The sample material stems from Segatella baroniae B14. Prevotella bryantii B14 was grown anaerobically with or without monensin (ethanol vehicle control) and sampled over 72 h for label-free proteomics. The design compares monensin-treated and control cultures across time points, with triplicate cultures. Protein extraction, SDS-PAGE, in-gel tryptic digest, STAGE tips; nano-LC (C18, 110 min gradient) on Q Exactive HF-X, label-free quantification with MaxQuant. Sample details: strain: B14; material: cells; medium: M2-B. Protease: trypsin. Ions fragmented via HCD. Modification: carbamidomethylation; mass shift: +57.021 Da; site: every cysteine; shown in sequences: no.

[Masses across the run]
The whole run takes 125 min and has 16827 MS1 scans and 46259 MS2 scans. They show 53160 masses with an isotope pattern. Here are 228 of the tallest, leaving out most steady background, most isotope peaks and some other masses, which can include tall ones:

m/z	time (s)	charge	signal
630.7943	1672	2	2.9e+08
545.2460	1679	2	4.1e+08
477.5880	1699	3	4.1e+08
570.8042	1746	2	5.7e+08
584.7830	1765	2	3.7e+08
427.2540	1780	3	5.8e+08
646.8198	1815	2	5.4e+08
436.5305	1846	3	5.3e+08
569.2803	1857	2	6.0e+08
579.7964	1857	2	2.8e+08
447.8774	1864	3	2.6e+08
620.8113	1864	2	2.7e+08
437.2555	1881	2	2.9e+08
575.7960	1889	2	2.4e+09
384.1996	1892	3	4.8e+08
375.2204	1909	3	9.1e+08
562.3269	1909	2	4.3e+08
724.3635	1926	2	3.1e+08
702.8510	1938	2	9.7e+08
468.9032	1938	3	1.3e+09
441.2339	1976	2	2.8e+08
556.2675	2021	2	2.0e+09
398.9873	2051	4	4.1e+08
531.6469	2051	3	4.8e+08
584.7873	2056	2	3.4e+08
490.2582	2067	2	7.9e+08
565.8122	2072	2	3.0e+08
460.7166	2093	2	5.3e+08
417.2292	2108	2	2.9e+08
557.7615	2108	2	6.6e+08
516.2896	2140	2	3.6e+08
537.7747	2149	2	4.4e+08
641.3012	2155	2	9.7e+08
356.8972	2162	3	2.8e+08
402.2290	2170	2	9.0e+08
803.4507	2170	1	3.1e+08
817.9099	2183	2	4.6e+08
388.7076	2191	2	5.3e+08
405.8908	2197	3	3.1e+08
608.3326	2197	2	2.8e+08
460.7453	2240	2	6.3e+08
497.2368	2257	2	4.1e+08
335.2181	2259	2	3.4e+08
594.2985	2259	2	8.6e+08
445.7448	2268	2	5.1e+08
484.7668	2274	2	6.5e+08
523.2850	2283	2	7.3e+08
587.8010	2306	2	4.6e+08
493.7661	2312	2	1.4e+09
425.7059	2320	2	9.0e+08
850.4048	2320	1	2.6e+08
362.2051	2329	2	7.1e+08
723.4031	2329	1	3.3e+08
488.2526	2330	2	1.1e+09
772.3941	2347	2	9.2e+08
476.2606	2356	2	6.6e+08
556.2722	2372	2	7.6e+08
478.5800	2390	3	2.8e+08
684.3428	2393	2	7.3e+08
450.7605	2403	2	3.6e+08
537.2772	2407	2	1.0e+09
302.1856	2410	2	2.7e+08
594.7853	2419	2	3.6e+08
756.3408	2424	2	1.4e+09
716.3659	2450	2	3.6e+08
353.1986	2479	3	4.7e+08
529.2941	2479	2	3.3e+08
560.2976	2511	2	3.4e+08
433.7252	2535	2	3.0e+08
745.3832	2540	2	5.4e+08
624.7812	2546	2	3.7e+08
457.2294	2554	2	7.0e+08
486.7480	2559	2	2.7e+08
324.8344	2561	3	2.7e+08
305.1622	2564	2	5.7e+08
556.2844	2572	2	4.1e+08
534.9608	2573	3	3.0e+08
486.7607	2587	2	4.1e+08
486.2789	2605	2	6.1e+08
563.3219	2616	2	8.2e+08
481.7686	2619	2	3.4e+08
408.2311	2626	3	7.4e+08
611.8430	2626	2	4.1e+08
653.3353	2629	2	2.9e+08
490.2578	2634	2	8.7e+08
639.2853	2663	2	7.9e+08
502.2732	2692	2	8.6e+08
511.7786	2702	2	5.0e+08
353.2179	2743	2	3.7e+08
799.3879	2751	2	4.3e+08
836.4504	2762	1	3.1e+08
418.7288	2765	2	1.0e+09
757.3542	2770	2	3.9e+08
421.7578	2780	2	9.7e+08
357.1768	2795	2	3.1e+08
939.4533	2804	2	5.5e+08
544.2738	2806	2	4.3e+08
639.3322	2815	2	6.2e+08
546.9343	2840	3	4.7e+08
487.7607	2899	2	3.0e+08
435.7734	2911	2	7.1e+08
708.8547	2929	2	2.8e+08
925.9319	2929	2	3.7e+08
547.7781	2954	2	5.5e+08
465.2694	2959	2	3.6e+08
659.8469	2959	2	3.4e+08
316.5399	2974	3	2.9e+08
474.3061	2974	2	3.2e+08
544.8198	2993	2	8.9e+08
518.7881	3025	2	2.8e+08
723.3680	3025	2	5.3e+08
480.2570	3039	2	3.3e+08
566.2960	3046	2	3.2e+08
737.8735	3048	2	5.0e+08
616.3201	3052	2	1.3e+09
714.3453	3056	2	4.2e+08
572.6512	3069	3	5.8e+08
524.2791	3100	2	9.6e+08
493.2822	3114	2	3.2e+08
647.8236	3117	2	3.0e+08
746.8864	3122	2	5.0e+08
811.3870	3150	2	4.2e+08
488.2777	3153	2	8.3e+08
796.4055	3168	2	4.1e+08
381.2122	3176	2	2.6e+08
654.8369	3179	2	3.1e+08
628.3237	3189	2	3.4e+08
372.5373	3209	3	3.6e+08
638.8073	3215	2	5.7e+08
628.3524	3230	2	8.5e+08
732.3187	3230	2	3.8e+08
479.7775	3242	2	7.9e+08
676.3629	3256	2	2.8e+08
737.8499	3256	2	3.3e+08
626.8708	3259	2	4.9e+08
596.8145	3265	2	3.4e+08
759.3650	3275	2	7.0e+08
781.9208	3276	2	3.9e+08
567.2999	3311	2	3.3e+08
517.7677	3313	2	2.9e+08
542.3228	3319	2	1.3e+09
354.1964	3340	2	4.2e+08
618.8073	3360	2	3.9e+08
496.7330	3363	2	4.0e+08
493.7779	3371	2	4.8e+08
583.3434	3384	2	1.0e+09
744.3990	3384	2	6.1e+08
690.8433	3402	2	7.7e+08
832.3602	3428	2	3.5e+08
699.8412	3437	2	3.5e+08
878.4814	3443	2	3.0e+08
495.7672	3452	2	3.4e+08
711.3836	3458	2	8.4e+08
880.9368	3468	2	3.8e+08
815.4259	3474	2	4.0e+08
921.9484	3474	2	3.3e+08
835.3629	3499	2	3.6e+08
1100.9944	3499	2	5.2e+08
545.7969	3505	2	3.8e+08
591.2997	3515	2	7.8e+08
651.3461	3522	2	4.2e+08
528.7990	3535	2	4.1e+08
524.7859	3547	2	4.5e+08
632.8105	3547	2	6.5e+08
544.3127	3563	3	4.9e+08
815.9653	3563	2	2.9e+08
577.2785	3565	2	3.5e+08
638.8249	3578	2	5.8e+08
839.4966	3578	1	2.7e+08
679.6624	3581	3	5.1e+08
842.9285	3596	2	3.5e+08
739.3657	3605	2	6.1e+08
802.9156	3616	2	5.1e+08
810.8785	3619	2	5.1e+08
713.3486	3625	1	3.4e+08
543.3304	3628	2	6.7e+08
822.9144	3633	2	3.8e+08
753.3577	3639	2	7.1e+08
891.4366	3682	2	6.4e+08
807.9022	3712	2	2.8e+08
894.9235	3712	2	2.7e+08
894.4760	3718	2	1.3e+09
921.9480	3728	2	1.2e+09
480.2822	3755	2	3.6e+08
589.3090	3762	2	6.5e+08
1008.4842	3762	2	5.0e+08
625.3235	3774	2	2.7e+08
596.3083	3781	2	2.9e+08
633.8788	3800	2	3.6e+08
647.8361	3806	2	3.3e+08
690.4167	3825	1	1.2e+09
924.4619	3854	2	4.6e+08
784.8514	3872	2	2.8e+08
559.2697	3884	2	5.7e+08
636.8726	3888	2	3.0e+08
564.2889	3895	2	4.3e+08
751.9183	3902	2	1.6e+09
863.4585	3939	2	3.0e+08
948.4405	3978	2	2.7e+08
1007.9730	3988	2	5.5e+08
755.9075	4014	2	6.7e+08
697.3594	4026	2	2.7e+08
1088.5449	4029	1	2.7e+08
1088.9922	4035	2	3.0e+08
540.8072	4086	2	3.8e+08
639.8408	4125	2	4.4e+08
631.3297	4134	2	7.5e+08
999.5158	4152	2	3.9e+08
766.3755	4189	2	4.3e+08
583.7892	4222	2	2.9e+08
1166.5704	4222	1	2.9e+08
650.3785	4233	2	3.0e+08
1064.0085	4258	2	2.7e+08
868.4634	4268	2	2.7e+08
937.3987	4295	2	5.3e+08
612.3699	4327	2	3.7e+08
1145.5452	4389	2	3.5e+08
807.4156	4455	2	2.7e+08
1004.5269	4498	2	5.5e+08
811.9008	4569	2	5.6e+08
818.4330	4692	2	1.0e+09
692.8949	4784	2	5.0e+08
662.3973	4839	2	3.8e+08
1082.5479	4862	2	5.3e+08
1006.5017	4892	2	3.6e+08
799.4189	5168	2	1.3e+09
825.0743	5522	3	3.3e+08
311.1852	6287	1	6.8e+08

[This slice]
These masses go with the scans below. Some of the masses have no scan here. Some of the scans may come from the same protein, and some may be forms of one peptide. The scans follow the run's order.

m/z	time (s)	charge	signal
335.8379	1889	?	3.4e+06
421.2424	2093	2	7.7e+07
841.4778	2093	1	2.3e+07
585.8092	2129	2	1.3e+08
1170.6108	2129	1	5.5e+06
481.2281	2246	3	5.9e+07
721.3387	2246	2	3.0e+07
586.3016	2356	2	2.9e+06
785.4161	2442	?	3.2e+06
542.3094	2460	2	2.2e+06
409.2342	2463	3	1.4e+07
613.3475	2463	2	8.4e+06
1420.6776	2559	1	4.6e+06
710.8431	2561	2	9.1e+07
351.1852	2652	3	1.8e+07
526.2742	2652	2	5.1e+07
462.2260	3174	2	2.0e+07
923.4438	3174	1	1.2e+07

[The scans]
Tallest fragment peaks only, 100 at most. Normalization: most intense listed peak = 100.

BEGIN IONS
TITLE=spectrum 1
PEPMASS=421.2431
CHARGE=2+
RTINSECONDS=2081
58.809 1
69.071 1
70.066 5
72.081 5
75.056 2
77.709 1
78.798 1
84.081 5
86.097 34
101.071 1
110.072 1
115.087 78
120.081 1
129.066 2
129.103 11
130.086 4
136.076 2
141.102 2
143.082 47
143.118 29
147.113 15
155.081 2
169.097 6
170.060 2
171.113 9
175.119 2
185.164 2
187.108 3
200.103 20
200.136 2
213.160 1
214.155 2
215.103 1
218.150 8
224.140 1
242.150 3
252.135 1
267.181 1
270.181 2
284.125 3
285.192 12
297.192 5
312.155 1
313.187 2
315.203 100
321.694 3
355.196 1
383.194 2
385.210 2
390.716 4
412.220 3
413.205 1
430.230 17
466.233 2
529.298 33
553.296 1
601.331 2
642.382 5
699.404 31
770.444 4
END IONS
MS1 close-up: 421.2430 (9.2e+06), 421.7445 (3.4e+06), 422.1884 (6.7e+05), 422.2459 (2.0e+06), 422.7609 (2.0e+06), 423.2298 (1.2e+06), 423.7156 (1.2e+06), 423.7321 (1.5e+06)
Ions assigned:
y1 +K: 147.11
y2 +A: 218.15
y3 +P: 315.20
y4 +D: 430.23
y5 +V: 529.30
y6 +I: 642.38
y6^2: 321.69
y7 +G: 699.40
y8 +A: 770.44
b2 +AA: 143.08
b3 +G: 200.10
b4 +I: 313.19
y1-H2O: 129.10
y1-NH3: 130.09
y3-H2O: 297.19
y4-H2O: 412.22
y4-NH3: 413.21
a2: 115.09
a4: 285.19
AG-CO internal: 101.07
AG internal: 129.07
PA-CO internal: 141.10
GI-CO internal: 143.12
PA internal: 169.10
GI internal: 171.11
IV-CO internal: 185.16
VD-CO internal: 187.11
IV internal: 213.16
VD internal: 215.10
AGI internal: 242.15
GIV internal: 270.18
DPA internal: 284.13
VDP internal: 312.16
VDPA internal: 383.19
GIVD internal: 385.21
immonium P: 70.07
immonium V: 72.08
immonium K-NH3: 84.08
immonium L/I: 86.10
Shortlist:
  AAGIVDPAK (confidence 99%)
From: Chaperonin GroEL (groL, D8DZI6, Segatella baroniae)

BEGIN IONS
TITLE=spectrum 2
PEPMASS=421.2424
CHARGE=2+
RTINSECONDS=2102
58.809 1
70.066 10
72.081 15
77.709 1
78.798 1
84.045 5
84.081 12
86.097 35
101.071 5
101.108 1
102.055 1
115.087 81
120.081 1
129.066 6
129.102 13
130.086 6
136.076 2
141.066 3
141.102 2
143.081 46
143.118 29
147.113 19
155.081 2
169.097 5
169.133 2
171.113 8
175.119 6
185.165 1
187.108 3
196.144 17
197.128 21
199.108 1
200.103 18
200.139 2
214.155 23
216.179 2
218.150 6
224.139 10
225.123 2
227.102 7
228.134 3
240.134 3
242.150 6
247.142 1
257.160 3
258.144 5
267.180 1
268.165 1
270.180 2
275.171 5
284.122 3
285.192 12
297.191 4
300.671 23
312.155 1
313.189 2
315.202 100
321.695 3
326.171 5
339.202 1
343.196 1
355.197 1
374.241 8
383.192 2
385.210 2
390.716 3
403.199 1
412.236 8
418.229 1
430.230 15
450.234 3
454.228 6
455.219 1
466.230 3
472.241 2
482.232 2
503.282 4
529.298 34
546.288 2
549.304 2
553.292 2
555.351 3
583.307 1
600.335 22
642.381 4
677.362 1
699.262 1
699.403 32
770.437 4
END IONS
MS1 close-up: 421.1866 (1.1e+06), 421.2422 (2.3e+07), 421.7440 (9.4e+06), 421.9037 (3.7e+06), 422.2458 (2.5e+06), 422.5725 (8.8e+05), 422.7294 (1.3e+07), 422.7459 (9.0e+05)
Same precursor as scan 1 and at about the same time. Shared peaks include scan 1's y2, y3, y4, y5, y6, y6^2, y7 and y8.
Ions assigned:
y1 +K: 147.11
y2 +A: 218.15
y3 +P: 315.20
y4 +D: 430.23
y5 +V: 529.30
y6 +I: 642.38
y6^2: 321.70
y7 +G: 699.40
y8 +A: 770.44
b2 +AA: 143.08
b3 +G: 200.10
b4 +I: 313.19
y1-H2O: 129.10
y1-NH3: 130.09
y2-H2O: 200.14
y3-H2O: 297.19
b8-H2O: 677.36
a2: 115.09
a4: 285.19
precursor-H2O^2: 412.24
AG-CO internal: 101.07
AG internal: 129.07
PA-CO internal: 141.10
GI-CO internal: 143.12
PA internal: 169.10
GI internal: 171.11
AGI internal: 242.15
GIV internal: 270.18
DPA internal: 284.12
VDP internal: 312.16
VDPA internal: 383.19
GIVD internal: 385.21
immonium P: 70.07
immonium V: 72.08
immonium K-NH3: 84.08
immonium L/I: 86.10
immonium K: 101.11
Shortlist:
  AAGIVDPAK (confidence 99%)
From: Chaperonin GroEL (groL, D8DZI6, Segatella baroniae)

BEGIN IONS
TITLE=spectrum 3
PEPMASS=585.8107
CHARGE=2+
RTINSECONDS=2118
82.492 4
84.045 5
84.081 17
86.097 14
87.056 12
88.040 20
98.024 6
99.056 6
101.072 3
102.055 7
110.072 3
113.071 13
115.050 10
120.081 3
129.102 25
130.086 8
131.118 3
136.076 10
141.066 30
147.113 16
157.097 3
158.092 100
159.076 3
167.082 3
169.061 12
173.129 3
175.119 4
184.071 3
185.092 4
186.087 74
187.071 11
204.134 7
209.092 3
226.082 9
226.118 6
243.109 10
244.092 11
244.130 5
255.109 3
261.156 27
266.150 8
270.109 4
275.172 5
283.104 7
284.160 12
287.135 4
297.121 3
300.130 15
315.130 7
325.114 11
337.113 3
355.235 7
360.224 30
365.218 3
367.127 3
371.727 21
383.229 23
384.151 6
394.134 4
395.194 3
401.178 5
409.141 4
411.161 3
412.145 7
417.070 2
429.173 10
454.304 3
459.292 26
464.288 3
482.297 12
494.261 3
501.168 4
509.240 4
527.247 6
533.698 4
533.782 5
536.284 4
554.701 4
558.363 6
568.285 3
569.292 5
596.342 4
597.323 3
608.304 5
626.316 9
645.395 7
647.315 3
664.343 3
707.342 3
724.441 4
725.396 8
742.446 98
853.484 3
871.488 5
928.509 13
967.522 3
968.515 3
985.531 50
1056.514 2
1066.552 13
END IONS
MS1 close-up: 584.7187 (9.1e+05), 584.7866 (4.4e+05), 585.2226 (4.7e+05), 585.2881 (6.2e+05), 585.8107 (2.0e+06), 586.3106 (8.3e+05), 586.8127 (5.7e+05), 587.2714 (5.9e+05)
Ions assigned:
y1 +K: 147.11
y2 +N: 261.16
y3 +V: 360.22
y4 +V: 459.29
y5 +V: 558.36
y6 +S: 645.40
y7 +P: 742.45
y7^2: 371.73
y8 +E: 871.49
y9 +G: 928.51
y10 +G: 985.53
b2 +NA: 186.09
b3 +G: 243.11
b4 +G: 300.13
b5 +E: 429.17
y1-H2O: 129.10
y1-NH3: 130.09
y2-NH3: 244.13
y7-H2O: 724.44
y8-H2O: 853.48
y10-H2O: 967.52
b2-NH3: 169.06
b3-NH3: 226.08
b4-NH3: 283.10
b5-H2O: 411.16
b5-NH3: 412.15
a1: 87.06
a2: 158.09
a5: 401.18
GG internal: 115.05
PS-CO internal: 157.10
GE-CO internal: 159.08
PS-H2O internal: 167.08
PS internal: 185.09
GE internal: 187.07
GGE internal: 244.09
PSV-H2O internal: 266.15
PSV internal: 284.16
AGGE internal: 315.13
PSVV internal: 383.23
PSVVV internal: 482.30
PSVVVN internal: 596.34
immonium E-H2O: 84.05
immonium K-NH3: 84.08
immonium E: 102.06
Shortlist:
  NAGGEPSVVVNK (confidence 99%)
From: Chaperonin GroEL (groL, D8DZI6, Segatella baroniae)

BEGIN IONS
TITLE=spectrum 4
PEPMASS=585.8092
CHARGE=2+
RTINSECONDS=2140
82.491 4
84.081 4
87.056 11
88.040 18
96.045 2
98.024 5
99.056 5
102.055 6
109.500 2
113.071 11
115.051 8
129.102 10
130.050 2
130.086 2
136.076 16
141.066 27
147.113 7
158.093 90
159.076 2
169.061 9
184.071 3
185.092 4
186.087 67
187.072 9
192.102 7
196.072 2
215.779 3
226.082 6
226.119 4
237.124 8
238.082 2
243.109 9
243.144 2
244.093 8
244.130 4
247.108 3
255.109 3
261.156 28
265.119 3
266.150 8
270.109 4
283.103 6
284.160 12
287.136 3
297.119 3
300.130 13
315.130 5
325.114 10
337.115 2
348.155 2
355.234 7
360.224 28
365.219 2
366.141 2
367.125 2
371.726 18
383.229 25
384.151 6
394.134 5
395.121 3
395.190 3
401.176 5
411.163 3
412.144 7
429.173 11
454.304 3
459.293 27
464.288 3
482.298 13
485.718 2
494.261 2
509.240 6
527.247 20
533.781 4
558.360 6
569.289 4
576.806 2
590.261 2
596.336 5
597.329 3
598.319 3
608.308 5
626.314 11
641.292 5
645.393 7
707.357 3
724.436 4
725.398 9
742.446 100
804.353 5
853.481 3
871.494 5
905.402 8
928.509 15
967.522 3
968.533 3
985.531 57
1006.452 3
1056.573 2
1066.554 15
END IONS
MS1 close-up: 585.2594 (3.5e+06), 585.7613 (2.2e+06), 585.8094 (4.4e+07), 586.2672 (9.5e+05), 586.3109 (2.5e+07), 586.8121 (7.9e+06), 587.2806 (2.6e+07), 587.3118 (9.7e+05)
Same precursor as scan 3 and at about the same time. Recurring here: scan 3's y4, y5, y6, y7, y7^2, y8, y9 and y10.
Ions assigned:
y1 +K: 147.11
y2 +N: 261.16
y3 +V: 360.22
y4 +V: 459.29
y5 +V: 558.36
y6 +S: 645.39
y7 +P: 742.45
y7^2: 371.73
y8 +E: 871.49
y9 +G: 928.51
y10 +G: 985.53
y11 +A: 1056.57
b2 +NA: 186.09
b3 +G: 243.11
b4 +G: 300.13
b5 +E: 429.17
y1-H2O: 129.10
y1-NH3: 130.09
y2-H2O: 243.14
y2-NH3: 244.13
y7-H2O: 724.44
y8-H2O: 853.48
y10-H2O: 967.52
b2-NH3: 169.06
b3-NH3: 226.08
b4-NH3: 283.10
b5-H2O: 411.16
b5-NH3: 412.14
a1: 87.06
a2: 158.09
a5: 401.18
precursor-H2O^2: 576.81
GG internal: 115.05
GE-CO internal: 159.08
PS internal: 185.09
GE internal: 187.07
GGE internal: 244.09
PSV-H2O internal: 266.15
PSV internal: 284.16
AGGE internal: 315.13
PSVV internal: 383.23
PSVVV internal: 482.30
PSVVVN internal: 596.34
immonium K-NH3: 84.08
immonium E: 102.06
y10-H2O iso1: 968.53
Shortlist:
  NAGGEPSVVVNK (confidence 99%)
From: Chaperonin GroEL (groL, D8DZI6, Segatella baroniae)

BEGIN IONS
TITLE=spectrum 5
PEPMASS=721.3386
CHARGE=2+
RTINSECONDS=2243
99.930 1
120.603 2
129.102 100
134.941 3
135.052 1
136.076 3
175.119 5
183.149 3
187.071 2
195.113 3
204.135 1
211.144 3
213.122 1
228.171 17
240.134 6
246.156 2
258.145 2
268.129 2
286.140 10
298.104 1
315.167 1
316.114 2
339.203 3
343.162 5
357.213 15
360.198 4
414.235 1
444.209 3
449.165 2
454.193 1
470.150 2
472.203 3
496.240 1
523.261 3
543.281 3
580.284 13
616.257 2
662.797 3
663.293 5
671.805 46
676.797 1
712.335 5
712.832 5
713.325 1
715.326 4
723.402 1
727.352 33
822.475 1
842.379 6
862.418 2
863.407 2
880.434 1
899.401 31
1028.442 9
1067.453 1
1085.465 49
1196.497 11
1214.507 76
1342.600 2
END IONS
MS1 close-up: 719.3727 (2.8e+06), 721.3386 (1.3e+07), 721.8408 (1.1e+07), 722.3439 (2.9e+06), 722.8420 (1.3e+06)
Ions assigned:
y1 +R: 175.12
y2 +A: 246.16
y3 +N: 360.20
y4 +Y: 523.26
y5 +G: 580.28
y6 +F: 727.35
y7 +D: 842.38
y8 +G: 899.40
y9 +E: 1028.44
y10 +G: 1085.47
y11 +E: 1214.51
y12 +K: 1342.60
y12^2: 671.81
b2 +VK: 228.17
b3 +E: 357.21
b4 +G: 414.24
b5 +E: 543.28
b7 +GD: 715.33
y10-H2O: 1067.45
y11-H2O: 1196.50
y12-H2O^2: 662.80
y12-NH3^2: 663.29
b2-NH3: 211.14
b3-H2O: 339.20
precursor-H2O^2: 712.34
precursor-NH3^2: 712.83
EG internal: 187.07
KE-H2O internal: 240.13
KE internal: 258.15
EGE-H2O internal: 298.10
KEG internal: 315.17
EGE internal: 316.11
KEGE internal: 444.21
EGDF internal: 449.17
immonium Y: 136.08
Shortlist:
  VKEGEGDFGYNAR (confidence 99%)
From: Chaperonin GroEL (groL, D8DZI6, Segatella baroniae)

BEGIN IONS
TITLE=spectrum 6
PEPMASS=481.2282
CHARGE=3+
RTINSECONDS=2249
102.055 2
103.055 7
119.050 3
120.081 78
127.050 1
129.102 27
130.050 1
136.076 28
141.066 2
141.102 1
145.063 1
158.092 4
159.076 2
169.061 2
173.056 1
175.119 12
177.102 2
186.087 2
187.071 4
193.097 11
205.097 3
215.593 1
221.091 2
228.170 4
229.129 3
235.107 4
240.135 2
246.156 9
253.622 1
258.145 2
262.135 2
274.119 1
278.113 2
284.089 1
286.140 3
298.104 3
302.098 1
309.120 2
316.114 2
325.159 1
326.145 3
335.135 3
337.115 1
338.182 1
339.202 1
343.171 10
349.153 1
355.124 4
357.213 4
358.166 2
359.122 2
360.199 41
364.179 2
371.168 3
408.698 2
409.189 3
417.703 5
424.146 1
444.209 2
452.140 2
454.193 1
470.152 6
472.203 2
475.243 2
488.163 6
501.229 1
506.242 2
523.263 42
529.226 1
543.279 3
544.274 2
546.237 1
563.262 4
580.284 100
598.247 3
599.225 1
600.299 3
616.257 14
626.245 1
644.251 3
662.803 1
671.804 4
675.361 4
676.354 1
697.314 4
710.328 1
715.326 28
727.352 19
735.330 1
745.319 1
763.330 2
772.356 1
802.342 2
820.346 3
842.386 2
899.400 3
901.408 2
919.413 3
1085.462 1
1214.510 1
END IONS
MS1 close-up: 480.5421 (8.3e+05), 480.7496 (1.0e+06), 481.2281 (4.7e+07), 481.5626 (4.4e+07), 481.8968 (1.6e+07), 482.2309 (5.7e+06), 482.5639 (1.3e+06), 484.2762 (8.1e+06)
The same neutral mass as scan 5, in a different charge state and at about the same time. Recurring here: scan 5's y4, y5, y6, y7, y8, y10, y11 and y12^2.
Ions assigned:
y1 +R: 175.12
y2 +A: 246.16
y3 +N: 360.20
y4 +Y: 523.26
y4^2: 262.14
y5 +G: 580.28
y6 +F: 727.35
y6^2: 364.18
y7 +D: 842.39
y8 +G: 899.40
y10 +GE: 1085.46
y11 +E: 1214.51
y12^2 +K: 671.80
b2 +VK: 228.17
b3 +E: 357.21
b5 +GE: 543.28
b6 +G: 600.30
b7 +D: 715.33
b7^2: 358.17
b9 +FG: 919.41
y1-NH3: 158.09
y2-NH3: 229.13
y3-NH3: 343.17
y4-NH3^2: 253.62
y5-NH3: 563.26
y6-NH3: 710.33
y12-H2O^2: 662.80
b3-H2O: 339.20
b7-H2O: 697.31
b9-H2O: 901.41
EG-CO internal: 159.08
EG-H2O internal: 169.06
GD internal: 173.06
FG-CO internal: 177.10
NA internal: 186.09
EG internal: 187.07
GY-CO internal: 193.10
FG internal: 205.10
GY internal: 221.09
KE-H2O internal: 240.14
KE internal: 258.15
YN internal: 278.11
EGD-H2O internal: 284.09
EGE-H2O internal: 298.10
EGD internal: 302.10
EGE internal: 316.11
GYN internal: 335.14
YNA internal: 349.15
GEGD internal: 359.12
KEGE internal: 444.21
immonium E: 102.06
immonium F: 120.08
immonium Y: 136.08
Shortlist:
  VKEGEGDFGYNAR (confidence 99%)
From: Chaperonin GroEL (groL, D8DZI6, Segatella baroniae)

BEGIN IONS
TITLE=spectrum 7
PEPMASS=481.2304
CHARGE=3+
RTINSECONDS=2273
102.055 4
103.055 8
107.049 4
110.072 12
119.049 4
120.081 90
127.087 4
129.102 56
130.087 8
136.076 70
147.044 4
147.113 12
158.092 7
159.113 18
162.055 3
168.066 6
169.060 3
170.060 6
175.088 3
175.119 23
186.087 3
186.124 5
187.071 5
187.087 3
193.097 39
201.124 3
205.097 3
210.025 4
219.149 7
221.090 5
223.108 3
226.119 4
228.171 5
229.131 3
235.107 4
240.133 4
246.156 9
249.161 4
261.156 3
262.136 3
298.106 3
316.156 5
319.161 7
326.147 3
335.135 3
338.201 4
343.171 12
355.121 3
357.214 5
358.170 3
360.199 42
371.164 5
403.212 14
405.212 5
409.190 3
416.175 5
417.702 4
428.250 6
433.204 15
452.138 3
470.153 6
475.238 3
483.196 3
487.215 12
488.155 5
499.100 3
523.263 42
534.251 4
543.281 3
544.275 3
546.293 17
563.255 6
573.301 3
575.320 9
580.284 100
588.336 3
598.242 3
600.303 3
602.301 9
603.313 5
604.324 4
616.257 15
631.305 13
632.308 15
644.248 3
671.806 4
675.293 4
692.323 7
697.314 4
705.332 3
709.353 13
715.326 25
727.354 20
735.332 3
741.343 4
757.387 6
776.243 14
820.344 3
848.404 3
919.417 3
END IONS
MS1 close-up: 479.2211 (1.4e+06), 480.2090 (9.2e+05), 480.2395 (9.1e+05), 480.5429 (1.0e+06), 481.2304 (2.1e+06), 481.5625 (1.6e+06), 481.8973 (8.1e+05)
The same precursor as scan 6 and at about the same time. Shared peaks include that scan's y1, y2, y3, y4, y4^2, y5, y6 and y12^2.
Ions assigned:
y1 +R: 175.12
y2 +A: 246.16
y3 +N: 360.20
y4 +Y: 523.26
y4^2: 262.14
y5 +G: 580.28
y6 +F: 727.35
y12^2: 671.81
b2 +VK: 228.17
b3 +E: 357.21
b5 +GE: 543.28
b6 +G: 600.30
b7 +D: 715.33
b7^2: 358.17
b9 +FG: 919.42
y1-NH3: 158.09
y2-NH3: 229.13
y3-NH3: 343.17
y5-NH3: 563.26
b7-H2O: 697.31
EG-H2O internal: 169.06
NA internal: 186.09
EG internal: 187.07
FG internal: 205.10
GYN internal: 335.14
immonium E: 102.06
immonium F: 120.08
immonium Y: 136.08
Shortlist:
  VKEGEGDFGYNAR (confidence 99%)
From: Chaperonin GroEL (groL, D8DZI6, Segatella baroniae)

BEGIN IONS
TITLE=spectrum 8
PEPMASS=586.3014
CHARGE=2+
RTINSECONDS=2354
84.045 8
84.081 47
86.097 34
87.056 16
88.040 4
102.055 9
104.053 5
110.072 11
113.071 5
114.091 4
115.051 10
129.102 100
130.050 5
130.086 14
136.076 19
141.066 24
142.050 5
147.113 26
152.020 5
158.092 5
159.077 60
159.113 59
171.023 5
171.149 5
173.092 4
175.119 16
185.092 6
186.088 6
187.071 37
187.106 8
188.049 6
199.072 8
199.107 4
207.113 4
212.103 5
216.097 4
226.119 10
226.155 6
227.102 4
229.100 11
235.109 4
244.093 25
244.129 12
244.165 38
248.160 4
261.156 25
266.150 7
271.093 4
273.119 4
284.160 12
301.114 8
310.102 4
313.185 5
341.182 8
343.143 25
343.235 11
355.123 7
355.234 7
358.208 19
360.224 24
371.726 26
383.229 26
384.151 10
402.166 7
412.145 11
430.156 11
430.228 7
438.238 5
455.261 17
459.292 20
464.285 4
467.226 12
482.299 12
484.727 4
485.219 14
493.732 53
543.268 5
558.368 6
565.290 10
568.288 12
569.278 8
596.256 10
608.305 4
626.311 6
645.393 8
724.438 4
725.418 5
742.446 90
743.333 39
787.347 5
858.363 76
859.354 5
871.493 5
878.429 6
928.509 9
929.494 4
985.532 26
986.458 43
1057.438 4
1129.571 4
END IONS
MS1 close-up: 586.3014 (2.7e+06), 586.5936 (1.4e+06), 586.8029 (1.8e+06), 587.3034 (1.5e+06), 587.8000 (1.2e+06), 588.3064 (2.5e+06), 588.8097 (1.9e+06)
Against scan 3, this peptide measures about 0.98 Da heavier. Shared peaks include that scan's y3, y4, y6, y7, y7^2, y8, y9 and y10. Shifted by that mass: that scan's b2 to 187.07, b3 to 244.09, b4 to 301.11, b5 to 430.16.
Ions assigned:
y1 +K: 147.11
y2 +N: 261.16
y3 +V: 360.22
y4 +V: 459.29
y6 +SV: 645.39
y7 +P: 742.45
y7^2: 371.73
y8 +E: 871.49
y9 +G: 928.51
y10 +G: 985.53
b2 +N[Deamidated]A: 187.07
b3 +G: 244.09
b4 +G: 301.11
b5 +E: 430.16
y1-H2O: 129.10
y1-NH3: 130.09
y2-NH3: 244.13
y7-H2O: 724.44
y7-NH3: 725.42
b5-H2O: 412.15
a1: 88.04
a2: 159.08
a3: 216.10
a4: 273.12
AGG internal: 186.09
PSV-H2O internal: 266.15
PSV internal: 284.16
VVN internal: 313.19
PSVV internal: 383.23
PSVVV internal: 482.30
immonium E-H2O: 84.05
immonium K-NH3: 84.08
immonium N: 87.06
immonium E: 102.06
Shortlist:
  N[Deamidated]AGGEPSVVVNK (confidence 98%)
From: Chaperonin GroEL (groL, D8DZI6, Segatella baroniae)

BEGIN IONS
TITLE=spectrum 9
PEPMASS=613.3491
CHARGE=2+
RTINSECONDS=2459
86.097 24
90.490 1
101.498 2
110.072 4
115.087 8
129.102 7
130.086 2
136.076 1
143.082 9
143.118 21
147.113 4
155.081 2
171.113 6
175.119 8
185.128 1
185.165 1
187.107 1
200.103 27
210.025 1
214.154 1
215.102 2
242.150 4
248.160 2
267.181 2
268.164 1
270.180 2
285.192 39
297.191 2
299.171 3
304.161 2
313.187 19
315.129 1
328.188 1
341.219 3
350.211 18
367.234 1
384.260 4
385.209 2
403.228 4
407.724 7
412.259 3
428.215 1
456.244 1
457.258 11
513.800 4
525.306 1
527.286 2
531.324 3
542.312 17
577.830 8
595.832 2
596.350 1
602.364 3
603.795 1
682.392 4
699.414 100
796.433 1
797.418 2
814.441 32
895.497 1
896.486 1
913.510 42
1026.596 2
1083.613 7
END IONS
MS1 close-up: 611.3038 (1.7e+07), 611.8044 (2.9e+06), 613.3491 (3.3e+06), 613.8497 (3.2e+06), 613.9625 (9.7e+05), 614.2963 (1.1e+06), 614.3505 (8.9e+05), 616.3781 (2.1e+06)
Against scan 1, the neutral mass is about 384.21 Da heavier. Shared peaks include that scan's b2, b3 and b4. Moved by the same mass: that scan's y1 to 531.32 (y4 here), y2 to 602.36 (y5 here), y3 to 699.41 (y6 here), y4 to 814.44 (y7 here), y5 to 913.51 (y8 here).
Ions assigned:
y1 +R: 175.12
y2 +E: 304.16
y3 +V: 403.23
y4 +K: 531.32
y5 +A: 602.36
y6 +P: 699.41
y6^2: 350.21
y7 +D: 814.44
y7^2: 407.72
y8 +V: 913.51
y8^2: 457.26
y9 +I: 1026.60
y9^2: 513.80
y10 +G: 1083.61
y10^2: 542.31
y11^2 +A: 577.83
b2 +AA: 143.08
b3 +G: 200.10
b4 +I: 313.19
b5 +V: 412.26
b6 +D: 527.29
y6-NH3: 682.39
y7-H2O: 796.43
y7-NH3: 797.42
y8-H2O: 895.50
y8-NH3: 896.49
a2: 115.09
a4: 285.19
a5: 384.26
GI-CO internal: 143.12
GI internal: 171.11
VD-CO internal: 187.11
VD internal: 215.10
AGI internal: 242.15
GIV internal: 270.18
PAK internal: 297.19
IVD internal: 328.19
AGIV internal: 341.22
GIVD internal: 385.21
PAKVE internal: 525.31
immonium L/I: 86.10
Shortlist:
  AAGIVDPAKVER (confidence 99%)
From: Chaperonin GroEL (groL, D8DZI6, Segatella baroniae)

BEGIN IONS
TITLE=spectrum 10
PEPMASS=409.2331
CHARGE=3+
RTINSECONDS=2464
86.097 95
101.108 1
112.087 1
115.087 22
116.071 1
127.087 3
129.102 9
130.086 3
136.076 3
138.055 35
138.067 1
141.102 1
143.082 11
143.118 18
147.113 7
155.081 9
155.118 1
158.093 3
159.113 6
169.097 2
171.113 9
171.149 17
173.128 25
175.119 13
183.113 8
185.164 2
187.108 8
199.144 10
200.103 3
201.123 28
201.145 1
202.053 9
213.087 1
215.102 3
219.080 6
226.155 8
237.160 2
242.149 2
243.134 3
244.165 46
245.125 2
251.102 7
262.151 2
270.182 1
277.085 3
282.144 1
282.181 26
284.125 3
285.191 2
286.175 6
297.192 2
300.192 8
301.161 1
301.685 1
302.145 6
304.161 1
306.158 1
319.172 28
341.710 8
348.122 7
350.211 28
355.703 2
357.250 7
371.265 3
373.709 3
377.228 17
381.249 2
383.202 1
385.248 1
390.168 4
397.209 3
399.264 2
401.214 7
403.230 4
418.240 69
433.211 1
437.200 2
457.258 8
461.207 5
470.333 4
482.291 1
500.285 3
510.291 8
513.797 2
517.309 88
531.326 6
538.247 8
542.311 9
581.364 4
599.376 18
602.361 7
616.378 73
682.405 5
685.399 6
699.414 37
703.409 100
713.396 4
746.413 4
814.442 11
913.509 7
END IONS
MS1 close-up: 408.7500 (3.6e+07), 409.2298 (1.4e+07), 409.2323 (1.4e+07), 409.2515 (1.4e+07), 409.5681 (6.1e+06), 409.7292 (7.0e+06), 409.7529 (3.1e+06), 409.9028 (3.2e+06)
The same neutral mass as scan 9, in a different charge state and at about the same time. Recurring here: that scan's y5, y6, y6^2, y7, y8, y8^2, y9^2 and y10^2.
Ions assigned:
y1 +R: 175.12
y2 +E: 304.16
y3 +V: 403.23
y4 +K: 531.33
y5 +A: 602.36
y5^2: 301.69
y6 +P: 699.41
y6^2: 350.21
y7 +D: 814.44
y8 +V: 913.51
y8^2: 457.26
y9^2 +I: 513.80
y10^2 +G: 542.31
b2 +AA: 143.08
b3 +G: 200.10
y1-NH3: 158.09
a2: 115.09
AGI internal: 242.15
GIV internal: 270.18
DPA internal: 284.13
PAK internal: 297.19
immonium L/I: 86.10
immonium K: 101.11
immonium R-NH3: 112.09
Shortlist:
  AAGIVDPAKVER (confidence 99%)
From: Chaperonin GroEL (groL, D8DZI6, Segatella baroniae)
Probably co-isolated: AM[Oxidation]ELLPK [z=2] - y1 147.11, b2 219.08, y2 244.17, b3 348.12, y3 357.25, b4 461.21, y4 470.33, y5 599.38, y6 746.41

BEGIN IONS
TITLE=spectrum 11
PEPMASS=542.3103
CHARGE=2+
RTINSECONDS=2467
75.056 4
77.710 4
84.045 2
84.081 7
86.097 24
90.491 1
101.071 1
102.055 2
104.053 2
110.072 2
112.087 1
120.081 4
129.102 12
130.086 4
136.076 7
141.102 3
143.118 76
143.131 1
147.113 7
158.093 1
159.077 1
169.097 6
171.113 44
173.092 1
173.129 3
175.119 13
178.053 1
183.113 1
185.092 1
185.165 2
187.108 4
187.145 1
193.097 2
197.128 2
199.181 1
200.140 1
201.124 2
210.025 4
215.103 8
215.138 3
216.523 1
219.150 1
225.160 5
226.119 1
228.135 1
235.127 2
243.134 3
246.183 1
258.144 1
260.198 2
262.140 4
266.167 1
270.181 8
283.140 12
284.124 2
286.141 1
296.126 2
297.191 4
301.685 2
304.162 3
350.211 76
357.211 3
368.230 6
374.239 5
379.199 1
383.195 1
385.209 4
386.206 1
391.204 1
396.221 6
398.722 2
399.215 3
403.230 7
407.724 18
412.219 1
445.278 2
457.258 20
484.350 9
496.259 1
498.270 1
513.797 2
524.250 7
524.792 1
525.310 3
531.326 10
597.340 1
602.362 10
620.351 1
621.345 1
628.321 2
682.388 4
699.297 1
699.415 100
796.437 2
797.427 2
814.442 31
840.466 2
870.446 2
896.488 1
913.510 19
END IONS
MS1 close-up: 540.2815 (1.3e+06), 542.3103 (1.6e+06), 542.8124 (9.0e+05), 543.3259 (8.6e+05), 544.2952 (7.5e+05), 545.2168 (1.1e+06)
Against scan 10, the neutral mass is about 142.07 Da lighter. The peaks in common include that scan's y5, y5^2, y6, y6^2, y7, y8, y8^2 and y9^2.
Ions assigned:
y1 +R: 175.12
y2 +E: 304.16
y3 +V: 403.23
y4 +K: 531.33
y5 +A: 602.36
y5^2: 301.69
y6 +P: 699.42
y6^2: 350.21
y7 +D: 814.44
y7^2: 407.72
y8 +V: 913.51
y8^2: 457.26
y9^2 +I: 513.80
b2 +GI: 171.11
b3 +V: 270.18
b4 +D: 385.21
y1-NH3: 158.09
y3-NH3: 386.21
y6-NH3: 682.39
y7-H2O: 796.44
y7-H2O^2: 398.72
y7-NH3^2: 399.22
y8-NH3: 896.49
a2: 143.12
a4: 357.21
PA-CO internal: 141.10
PA internal: 169.10
VD-CO internal: 187.11
AK internal: 200.14
VD internal: 215.10
DPA internal: 284.12
PAK internal: 297.19
VDPA internal: 383.20
DPAK internal: 412.22
immonium E-H2O: 84.05
immonium K-NH3: 84.08
immonium L/I: 86.10
immonium E: 102.06
immonium R-NH3: 112.09
Shortlist:
  GIVDPAKVER (confidence 99%)
From: Chaperonin GroEL (groL, D8DZI6, Segatella baroniae)

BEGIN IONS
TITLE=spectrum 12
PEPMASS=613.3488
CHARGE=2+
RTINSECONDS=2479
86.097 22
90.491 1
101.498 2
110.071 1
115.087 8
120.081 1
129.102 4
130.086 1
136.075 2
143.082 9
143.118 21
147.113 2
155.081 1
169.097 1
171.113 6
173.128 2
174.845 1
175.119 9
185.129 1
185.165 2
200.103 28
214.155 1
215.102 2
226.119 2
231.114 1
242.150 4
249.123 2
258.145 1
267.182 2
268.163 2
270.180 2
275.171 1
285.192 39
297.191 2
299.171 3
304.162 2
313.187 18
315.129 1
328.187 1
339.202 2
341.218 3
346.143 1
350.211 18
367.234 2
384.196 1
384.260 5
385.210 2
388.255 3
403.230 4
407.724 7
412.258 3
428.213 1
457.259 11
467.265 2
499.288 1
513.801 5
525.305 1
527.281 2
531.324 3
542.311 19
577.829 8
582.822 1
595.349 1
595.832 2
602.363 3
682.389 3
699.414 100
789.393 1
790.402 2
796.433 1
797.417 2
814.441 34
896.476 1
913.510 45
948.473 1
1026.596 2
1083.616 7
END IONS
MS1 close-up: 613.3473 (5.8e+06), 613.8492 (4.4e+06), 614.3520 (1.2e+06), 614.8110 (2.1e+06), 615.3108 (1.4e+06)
Same precursor as scan 9 and at about the same time. The peaks in common include scan 9's y7^2, y8, y8^2, y9, y9^2, y10, y10^2 and y11^2.
Ions assigned:
y1 +R: 175.12
y2 +E: 304.16
y3 +V: 403.23
y4 +K: 531.32
y5 +A: 602.36
y6 +P: 699.41
y6^2: 350.21
y7 +D: 814.44
y7^2: 407.72
y8 +V: 913.51
y8^2: 457.26
y9 +I: 1026.60
y9^2: 513.80
y10 +G: 1083.62
y10^2: 542.31
y11^2 +A: 577.83
b2 +AA: 143.08
b3 +G: 200.10
b4 +I: 313.19
b5 +V: 412.26
b6 +D: 527.28
y6-NH3: 682.39
y7-H2O: 796.43
y7-NH3: 797.42
y8-NH3: 896.48
a2: 115.09
a4: 285.19
a5: 384.26
a6: 499.29
GI-CO internal: 143.12
PA internal: 169.10
GI internal: 171.11
VD internal: 215.10
AGI internal: 242.15
GIV internal: 270.18
PAK internal: 297.19
IVD internal: 328.19
AGIV internal: 341.22
GIVD internal: 385.21
PAKVE internal: 525.31
immonium L/I: 86.10
Shortlist:
  AAGIVDPAKVER (confidence 99%)
From: Chaperonin GroEL (groL, D8DZI6, Segatella baroniae)

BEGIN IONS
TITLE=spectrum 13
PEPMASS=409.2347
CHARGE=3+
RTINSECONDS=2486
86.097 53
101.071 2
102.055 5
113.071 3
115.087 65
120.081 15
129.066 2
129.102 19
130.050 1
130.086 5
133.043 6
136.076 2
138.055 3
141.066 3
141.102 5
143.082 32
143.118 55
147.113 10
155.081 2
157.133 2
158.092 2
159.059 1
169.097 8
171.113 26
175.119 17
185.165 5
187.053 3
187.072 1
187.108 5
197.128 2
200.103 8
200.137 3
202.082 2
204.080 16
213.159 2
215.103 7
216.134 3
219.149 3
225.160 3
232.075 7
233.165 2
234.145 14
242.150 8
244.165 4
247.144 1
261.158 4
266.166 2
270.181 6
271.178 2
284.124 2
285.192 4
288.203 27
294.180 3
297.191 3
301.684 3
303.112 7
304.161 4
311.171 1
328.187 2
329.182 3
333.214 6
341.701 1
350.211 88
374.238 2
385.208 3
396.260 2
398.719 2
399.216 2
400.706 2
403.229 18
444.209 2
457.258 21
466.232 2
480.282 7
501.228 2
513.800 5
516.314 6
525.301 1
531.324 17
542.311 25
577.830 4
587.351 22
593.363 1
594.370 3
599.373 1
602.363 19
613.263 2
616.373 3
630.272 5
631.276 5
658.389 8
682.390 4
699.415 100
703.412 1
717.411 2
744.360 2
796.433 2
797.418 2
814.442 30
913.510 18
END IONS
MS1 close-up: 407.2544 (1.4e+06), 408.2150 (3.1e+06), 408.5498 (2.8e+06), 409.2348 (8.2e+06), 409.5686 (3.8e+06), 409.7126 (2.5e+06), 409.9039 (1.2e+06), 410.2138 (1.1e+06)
Same neutral mass as scan 12, at another charge and at about the same time. The peaks in common include scan 12's y6, y6^2, y7, y8, y8^2, y9^2, y10^2 and y11^2.
Ions assigned:
y1 +R: 175.12
y2 +E: 304.16
y3 +V: 403.23
y4 +K: 531.32
y4^2: 266.17
y5 +A: 602.36
y5^2: 301.68
y6 +P: 699.42
y6^2: 350.21
y7 +D: 814.44
y8 +V: 913.51
y8^2: 457.26
y9^2 +I: 513.80
y10^2 +G: 542.31
y11^2 +A: 577.83
b2 +AA: 143.08
b3 +G: 200.10
y1-NH3: 158.09
y6-NH3: 682.39
y6-NH3^2: 341.70
y7-H2O: 796.43
y7-NH3: 797.42
y7-H2O^2: 398.72
a2: 115.09
AG-CO internal: 101.07
AG internal: 129.07
PA-CO internal: 141.10
GI-CO internal: 143.12
PA internal: 169.10
GI internal: 171.11
IV-CO internal: 185.17
VD-CO internal: 187.11
IV internal: 213.16
VD internal: 215.10
AGI internal: 242.15
GIV internal: 270.18
DPA internal: 284.12
PAK internal: 297.19
IVD internal: 328.19
GIVD internal: 385.21
PAKV internal: 396.26
PAKVE internal: 525.30
immonium L/I: 86.10
immonium E: 102.06
Shortlist:
  AAGIVDPAKVER (confidence 99%)
From: Chaperonin GroEL (groL, D8DZI6, Segatella baroniae)
Probably co-isolated: KAEDGELFVSK [z=3] - y1 147.11, b2 200.14, y2 234.15, b3 329.18, y3 333.21, b4 444.21, y4 480.28, b5 501.23, y5 593.36, b6 630.27

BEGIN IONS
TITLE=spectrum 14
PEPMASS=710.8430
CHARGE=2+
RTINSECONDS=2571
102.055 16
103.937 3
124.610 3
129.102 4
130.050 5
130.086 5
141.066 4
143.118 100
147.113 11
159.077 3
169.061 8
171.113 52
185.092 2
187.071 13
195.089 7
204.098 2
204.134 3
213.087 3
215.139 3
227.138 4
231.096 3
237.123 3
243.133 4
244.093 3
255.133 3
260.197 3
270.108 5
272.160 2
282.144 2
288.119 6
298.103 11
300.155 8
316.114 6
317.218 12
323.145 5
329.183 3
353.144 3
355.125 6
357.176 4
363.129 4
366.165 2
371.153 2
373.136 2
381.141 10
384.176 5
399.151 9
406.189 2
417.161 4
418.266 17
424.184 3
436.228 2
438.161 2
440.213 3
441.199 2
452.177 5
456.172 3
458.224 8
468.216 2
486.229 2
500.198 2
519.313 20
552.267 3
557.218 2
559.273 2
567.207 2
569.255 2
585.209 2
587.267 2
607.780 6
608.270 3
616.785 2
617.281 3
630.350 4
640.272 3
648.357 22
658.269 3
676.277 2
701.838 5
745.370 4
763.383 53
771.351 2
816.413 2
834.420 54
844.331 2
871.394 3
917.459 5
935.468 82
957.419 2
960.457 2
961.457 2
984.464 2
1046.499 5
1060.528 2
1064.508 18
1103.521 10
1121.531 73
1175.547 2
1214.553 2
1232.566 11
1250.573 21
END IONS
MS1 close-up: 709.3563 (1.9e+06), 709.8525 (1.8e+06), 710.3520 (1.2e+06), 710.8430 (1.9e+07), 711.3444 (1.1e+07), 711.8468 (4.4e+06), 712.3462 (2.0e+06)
Ions assigned:
y1 +K: 147.11
y2 +I: 260.20
y3 +G: 317.22
y4 +T: 418.27
y5 +T: 519.31
y6 +E: 648.36
y7 +D: 763.38
y8 +A: 834.42
y9 +T: 935.47
y10 +E: 1064.51
y11 +G: 1121.53
y12 +E: 1250.57
b2 +GL: 171.11
b3 +E: 300.16
b4 +G: 357.18
b6 +ET: 587.27
y1-H2O: 129.10
y1-NH3: 130.09
y6-H2O: 630.35
y7-H2O: 745.37
y8-H2O: 816.41
y9-H2O: 917.46
y10-H2O: 1046.50
y11-H2O: 1103.52
y11-H2O^2: 552.27
y12-H2O: 1232.57
y12-H2O^2: 616.79
y12-NH3^2: 617.28
b3-H2O: 282.14
b6-H2O: 569.26
a2: 143.12
a3: 272.16
a4: 329.18
a6: 559.27
precursor-H2O^2: 701.84
TG-H2O internal: 141.07
TG internal: 159.08
EG-H2O internal: 169.06
EG internal: 187.07
ET-H2O internal: 213.09
LE-CO internal: 215.14
ET internal: 231.10
LE internal: 243.13
GET-H2O internal: 270.11
GET internal: 288.12
EGE-H2O internal: 298.10
EGE internal: 316.11
EGET internal: 417.16
immonium E: 102.06
Shortlist:
  GLEGETADETTGIK (confidence 99%)
From: Chaperonin GroEL (groL, D8DZI6, Segatella baroniae)

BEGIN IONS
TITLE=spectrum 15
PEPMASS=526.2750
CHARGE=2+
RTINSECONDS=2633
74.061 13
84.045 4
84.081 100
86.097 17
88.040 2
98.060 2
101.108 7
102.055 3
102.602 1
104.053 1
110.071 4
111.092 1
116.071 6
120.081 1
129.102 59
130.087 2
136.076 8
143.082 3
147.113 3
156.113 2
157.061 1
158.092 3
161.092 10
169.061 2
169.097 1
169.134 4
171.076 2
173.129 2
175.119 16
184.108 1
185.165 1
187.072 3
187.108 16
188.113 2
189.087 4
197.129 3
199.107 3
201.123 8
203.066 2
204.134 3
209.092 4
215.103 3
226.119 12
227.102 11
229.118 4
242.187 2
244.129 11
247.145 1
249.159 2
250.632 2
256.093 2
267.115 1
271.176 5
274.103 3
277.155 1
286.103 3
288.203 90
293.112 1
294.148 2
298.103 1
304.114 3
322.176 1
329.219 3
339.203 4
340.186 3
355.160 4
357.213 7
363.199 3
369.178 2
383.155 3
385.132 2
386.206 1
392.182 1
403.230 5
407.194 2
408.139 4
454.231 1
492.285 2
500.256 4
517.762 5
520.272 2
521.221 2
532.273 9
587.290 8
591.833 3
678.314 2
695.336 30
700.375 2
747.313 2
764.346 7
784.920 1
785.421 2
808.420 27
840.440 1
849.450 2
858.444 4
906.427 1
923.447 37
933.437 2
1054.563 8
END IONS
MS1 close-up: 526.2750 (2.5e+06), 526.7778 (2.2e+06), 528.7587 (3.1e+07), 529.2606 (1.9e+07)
Ions assigned:
y1 +R: 175.12
y2 +L: 288.20
y3 +D: 403.23
y4 +E: 532.27
y5 +Y: 695.34
y6 +I: 808.42
y7 +D: 923.45
b2 +KD: 244.13
b3 +I: 357.21
b4 +Y: 520.27
b6 +ED: 764.35
y1-NH3: 158.09
y2-NH3: 271.18
y3-NH3: 386.21
y5-NH3: 678.31
y7-NH3: 906.43
b2-H2O: 226.12
b2-NH3: 227.10
b3-H2O: 339.20
b3-NH3: 340.19
b6-NH3: 747.31
a1: 101.11
a3: 329.22
a4: 492.29
precursor-NH3^2: 517.76
DI-CO internal: 201.12
DI internal: 229.12
IY-CO internal: 249.16
IY internal: 277.16
YE internal: 293.11
DIY internal: 392.18
YED internal: 408.14
DIYE internal: 521.22
immonium E-H2O: 84.05
immonium K-NH3: 84.08
immonium L/I: 86.10
immonium D: 88.04
immonium E: 102.06
immonium Y: 136.08
Shortlist:
  KDIYEDLR (confidence 99%)
From: Chaperonin GroEL (groL, D8DZI6, Segatella baroniae)

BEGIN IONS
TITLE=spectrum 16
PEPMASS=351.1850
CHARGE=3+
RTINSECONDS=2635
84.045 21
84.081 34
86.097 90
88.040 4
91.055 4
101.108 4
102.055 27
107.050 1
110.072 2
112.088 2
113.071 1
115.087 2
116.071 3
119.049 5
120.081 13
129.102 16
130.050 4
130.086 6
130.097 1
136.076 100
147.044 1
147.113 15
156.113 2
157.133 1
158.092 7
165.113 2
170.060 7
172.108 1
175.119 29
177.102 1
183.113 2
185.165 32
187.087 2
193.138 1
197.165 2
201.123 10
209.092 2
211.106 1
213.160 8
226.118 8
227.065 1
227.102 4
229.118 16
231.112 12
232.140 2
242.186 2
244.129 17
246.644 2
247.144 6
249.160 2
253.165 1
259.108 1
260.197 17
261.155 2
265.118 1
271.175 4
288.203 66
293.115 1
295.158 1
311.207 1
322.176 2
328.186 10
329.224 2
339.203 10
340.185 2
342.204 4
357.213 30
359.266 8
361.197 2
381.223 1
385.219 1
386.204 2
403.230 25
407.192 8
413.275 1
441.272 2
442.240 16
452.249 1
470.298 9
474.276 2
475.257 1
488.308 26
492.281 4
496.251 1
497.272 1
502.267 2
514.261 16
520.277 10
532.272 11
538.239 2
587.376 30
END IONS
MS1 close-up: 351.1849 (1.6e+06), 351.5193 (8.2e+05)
Same neutral mass as scan 15, in a different charge state and at about the same time. Shared peaks include that scan's b2, b3, b4, y1, y2, y3 and y4.
Ions assigned:
y1 +R: 175.12
y2 +L: 288.20
y3 +D: 403.23
y4 +E: 532.27
b2 +KD: 244.13
b3 +I: 357.21
b4 +Y: 520.28
y1-NH3: 158.09
y2-NH3: 271.18
y3-H2O: 385.22
y3-NH3: 386.20
y4-H2O: 514.26
b2-H2O: 226.12
b2-NH3: 227.10
b3-H2O: 339.20
b3-NH3: 340.19
b4-H2O: 502.27
a1: 101.11
a4: 492.28
DI-CO internal: 201.12
DI internal: 229.12
YE-CO internal: 265.12
YE internal: 293.12
immonium E-H2O: 84.05
immonium K-NH3: 84.08
immonium L/I: 86.10
immonium D: 88.04
immonium E: 102.06
immonium R-NH3: 112.09
immonium Y: 136.08
Shortlist:
  KDIYEDLR (confidence 99%)
From: Chaperonin GroEL (groL, D8DZI6, Segatella baroniae)

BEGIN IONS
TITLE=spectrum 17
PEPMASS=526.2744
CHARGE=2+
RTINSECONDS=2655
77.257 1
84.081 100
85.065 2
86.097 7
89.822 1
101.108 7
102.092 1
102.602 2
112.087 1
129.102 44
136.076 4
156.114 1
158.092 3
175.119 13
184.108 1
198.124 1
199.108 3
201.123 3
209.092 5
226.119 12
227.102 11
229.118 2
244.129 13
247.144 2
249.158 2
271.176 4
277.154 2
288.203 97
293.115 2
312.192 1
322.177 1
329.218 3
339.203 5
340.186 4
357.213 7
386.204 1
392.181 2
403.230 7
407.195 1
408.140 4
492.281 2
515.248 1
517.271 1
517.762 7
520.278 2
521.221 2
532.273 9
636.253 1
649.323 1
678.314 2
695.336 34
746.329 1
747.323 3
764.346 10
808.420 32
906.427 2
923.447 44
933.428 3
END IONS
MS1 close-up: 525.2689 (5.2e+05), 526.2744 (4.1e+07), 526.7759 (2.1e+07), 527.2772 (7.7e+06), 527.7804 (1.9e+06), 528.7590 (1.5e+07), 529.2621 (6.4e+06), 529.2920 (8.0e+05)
The same neutral mass as scan 16, at another charge and at about the same time. The peaks in common include that scan's b2, b3, b4, y1, y2, y3 and y4.
Ions assigned:
y1 +R: 175.12
y2 +L: 288.20
y3 +D: 403.23
y4 +E: 532.27
y5 +Y: 695.34
y6 +I: 808.42
y7 +D: 923.45
b2 +KD: 244.13
b3 +I: 357.21
b4 +Y: 520.28
b5 +E: 649.32
b6 +D: 764.35
y1-NH3: 158.09
y2-NH3: 271.18
y3-NH3: 386.20
y4-NH3: 515.25
y5-NH3: 678.31
y7-NH3: 906.43
b2-H2O: 226.12
b2-NH3: 227.10
b3-H2O: 339.20
b3-NH3: 340.19
b6-H2O: 746.33
b6-NH3: 747.32
a1: 101.11
a3: 329.22
a4: 492.28
precursor-H2O^2: 517.27
precursor-NH3^2: 517.76
DI-CO internal: 201.12
DI internal: 229.12
IY-CO internal: 249.16
IY internal: 277.15
YE internal: 293.12
DIY internal: 392.18
YED internal: 408.14
DIYE internal: 521.22
immonium K-NH3: 84.08
immonium L/I: 86.10
immonium R-NH3: 112.09
immonium Y: 136.08
Shortlist:
  KDIYEDLR (confidence 99%)
From: Chaperonin GroEL (groL, D8DZI6, Segatella baroniae)

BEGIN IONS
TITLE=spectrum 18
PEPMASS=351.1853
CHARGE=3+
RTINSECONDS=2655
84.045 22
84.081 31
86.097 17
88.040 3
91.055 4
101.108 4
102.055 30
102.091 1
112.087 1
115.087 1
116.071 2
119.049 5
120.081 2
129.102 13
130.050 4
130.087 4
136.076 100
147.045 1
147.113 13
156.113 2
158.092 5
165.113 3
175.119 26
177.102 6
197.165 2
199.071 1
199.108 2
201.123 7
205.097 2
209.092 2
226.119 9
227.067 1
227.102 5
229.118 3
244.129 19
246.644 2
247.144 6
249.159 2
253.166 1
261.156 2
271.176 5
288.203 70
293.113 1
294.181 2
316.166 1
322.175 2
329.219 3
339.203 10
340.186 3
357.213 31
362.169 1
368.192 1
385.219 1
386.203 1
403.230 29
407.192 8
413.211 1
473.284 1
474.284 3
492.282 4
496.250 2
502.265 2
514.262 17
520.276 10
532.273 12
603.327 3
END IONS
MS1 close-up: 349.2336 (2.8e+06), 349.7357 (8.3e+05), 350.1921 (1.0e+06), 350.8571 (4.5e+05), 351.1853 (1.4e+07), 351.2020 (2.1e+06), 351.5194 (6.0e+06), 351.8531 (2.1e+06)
The same neutral mass as scan 17, in a different charge state and at about the same time. The peaks in common include scan 17's b2, b3, b4, y1, y2, y3 and y4.
Ions assigned:
y1 +R: 175.12
y2 +L: 288.20
y3 +D: 403.23
y4 +E: 532.27
b2 +KD: 244.13
b3 +I: 357.21
b4 +Y: 520.28
y1-NH3: 158.09
y2-NH3: 271.18
y3-H2O: 385.22
y3-NH3: 386.20
y4-H2O: 514.26
b2-H2O: 226.12
b2-NH3: 227.10
b3-H2O: 339.20
b3-NH3: 340.19
b4-H2O: 502.27
a1: 101.11
a3: 329.22
a4: 492.28
DI-CO internal: 201.12
DI internal: 229.12
YE internal: 293.11
immonium E-H2O: 84.05
immonium K-NH3: 84.08
immonium L/I: 86.10
immonium D: 88.04
immonium E: 102.06
immonium R-NH3: 112.09
immonium Y: 136.08
Shortlist:
  KDIYEDLR (confidence 99%)
From: Chaperonin GroEL (groL, D8DZI6, Segatella baroniae)

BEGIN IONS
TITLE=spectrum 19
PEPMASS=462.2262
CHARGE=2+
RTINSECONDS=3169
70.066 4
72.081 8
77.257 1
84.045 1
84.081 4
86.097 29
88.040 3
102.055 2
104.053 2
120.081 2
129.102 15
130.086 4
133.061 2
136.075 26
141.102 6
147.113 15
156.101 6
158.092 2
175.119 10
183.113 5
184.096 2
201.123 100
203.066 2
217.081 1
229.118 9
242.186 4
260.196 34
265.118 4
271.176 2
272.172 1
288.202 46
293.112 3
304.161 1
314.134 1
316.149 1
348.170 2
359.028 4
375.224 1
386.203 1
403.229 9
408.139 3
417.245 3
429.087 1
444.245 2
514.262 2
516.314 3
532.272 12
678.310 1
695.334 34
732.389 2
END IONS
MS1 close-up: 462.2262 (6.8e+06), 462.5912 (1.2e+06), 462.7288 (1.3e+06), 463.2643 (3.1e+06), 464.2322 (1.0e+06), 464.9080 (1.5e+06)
Against scan 16, this peptide measures about 128.10 Da lighter. Shared peaks include scan 16's y1, y2, y3 and y4. Shifted by that mass: scan 16's b3 to 229.12 (b2 here).
Ions assigned:
y1 +R: 175.12
y2 +L: 288.20
y3 +D: 403.23
y4 +E: 532.27
y5 +Y: 695.33
y5^2: 348.17
b2 +DI: 229.12
y1-NH3: 158.09
y2-NH3: 271.18
y3-NH3: 386.20
y4-H2O: 514.26
y5-NH3: 678.31
a1: 88.04
a2: 201.12
YE-CO internal: 265.12
YE internal: 293.11
YED internal: 408.14
immonium E-H2O: 84.05
immonium L/I: 86.10
immonium E: 102.06
immonium Y: 136.08
Shortlist:
  DIYEDLR (confidence 99%)
From: Chaperonin GroEL (groL, D8DZI6, Segatella baroniae)

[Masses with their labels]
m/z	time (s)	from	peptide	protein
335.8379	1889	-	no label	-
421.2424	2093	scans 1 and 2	AAGIVDPAK	groL
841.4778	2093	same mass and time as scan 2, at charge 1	AAGIVDPAK	groL
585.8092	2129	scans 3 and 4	NAGGEPSVVVNK	groL
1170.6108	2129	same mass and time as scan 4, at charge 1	NAGGEPSVVVNK	groL
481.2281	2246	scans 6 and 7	VKEGEGDFGYNAR	groL
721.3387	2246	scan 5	VKEGEGDFGYNAR	groL
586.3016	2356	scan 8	N[Deamidated]AGGEPSVVVNK	groL
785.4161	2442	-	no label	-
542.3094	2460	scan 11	GIVDPAKVER	groL
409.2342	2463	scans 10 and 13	AAGIVDPAKVER	groL
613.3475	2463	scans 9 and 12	AAGIVDPAKVER	groL
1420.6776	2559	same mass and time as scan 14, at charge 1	GLEGETADETTGIK	groL
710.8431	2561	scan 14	GLEGETADETTGIK	groL
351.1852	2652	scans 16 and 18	KDIYEDLR	groL
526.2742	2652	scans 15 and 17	KDIYEDLR	groL
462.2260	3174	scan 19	DIYEDLR	groL
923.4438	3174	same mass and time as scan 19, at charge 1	DIYEDLR	groL

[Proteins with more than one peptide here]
- Scans 1, 2, 3, 4, 5, 6, 7, 8, 9, 10, 11, 12, 13, 14, 15, 16, 17, 18 and 19: 8 peptides of Chaperonin GroEL (groL, D8DZI6, Segatella baroniae). These scans cover residues 428-441 and 457-501 of its 540 residues.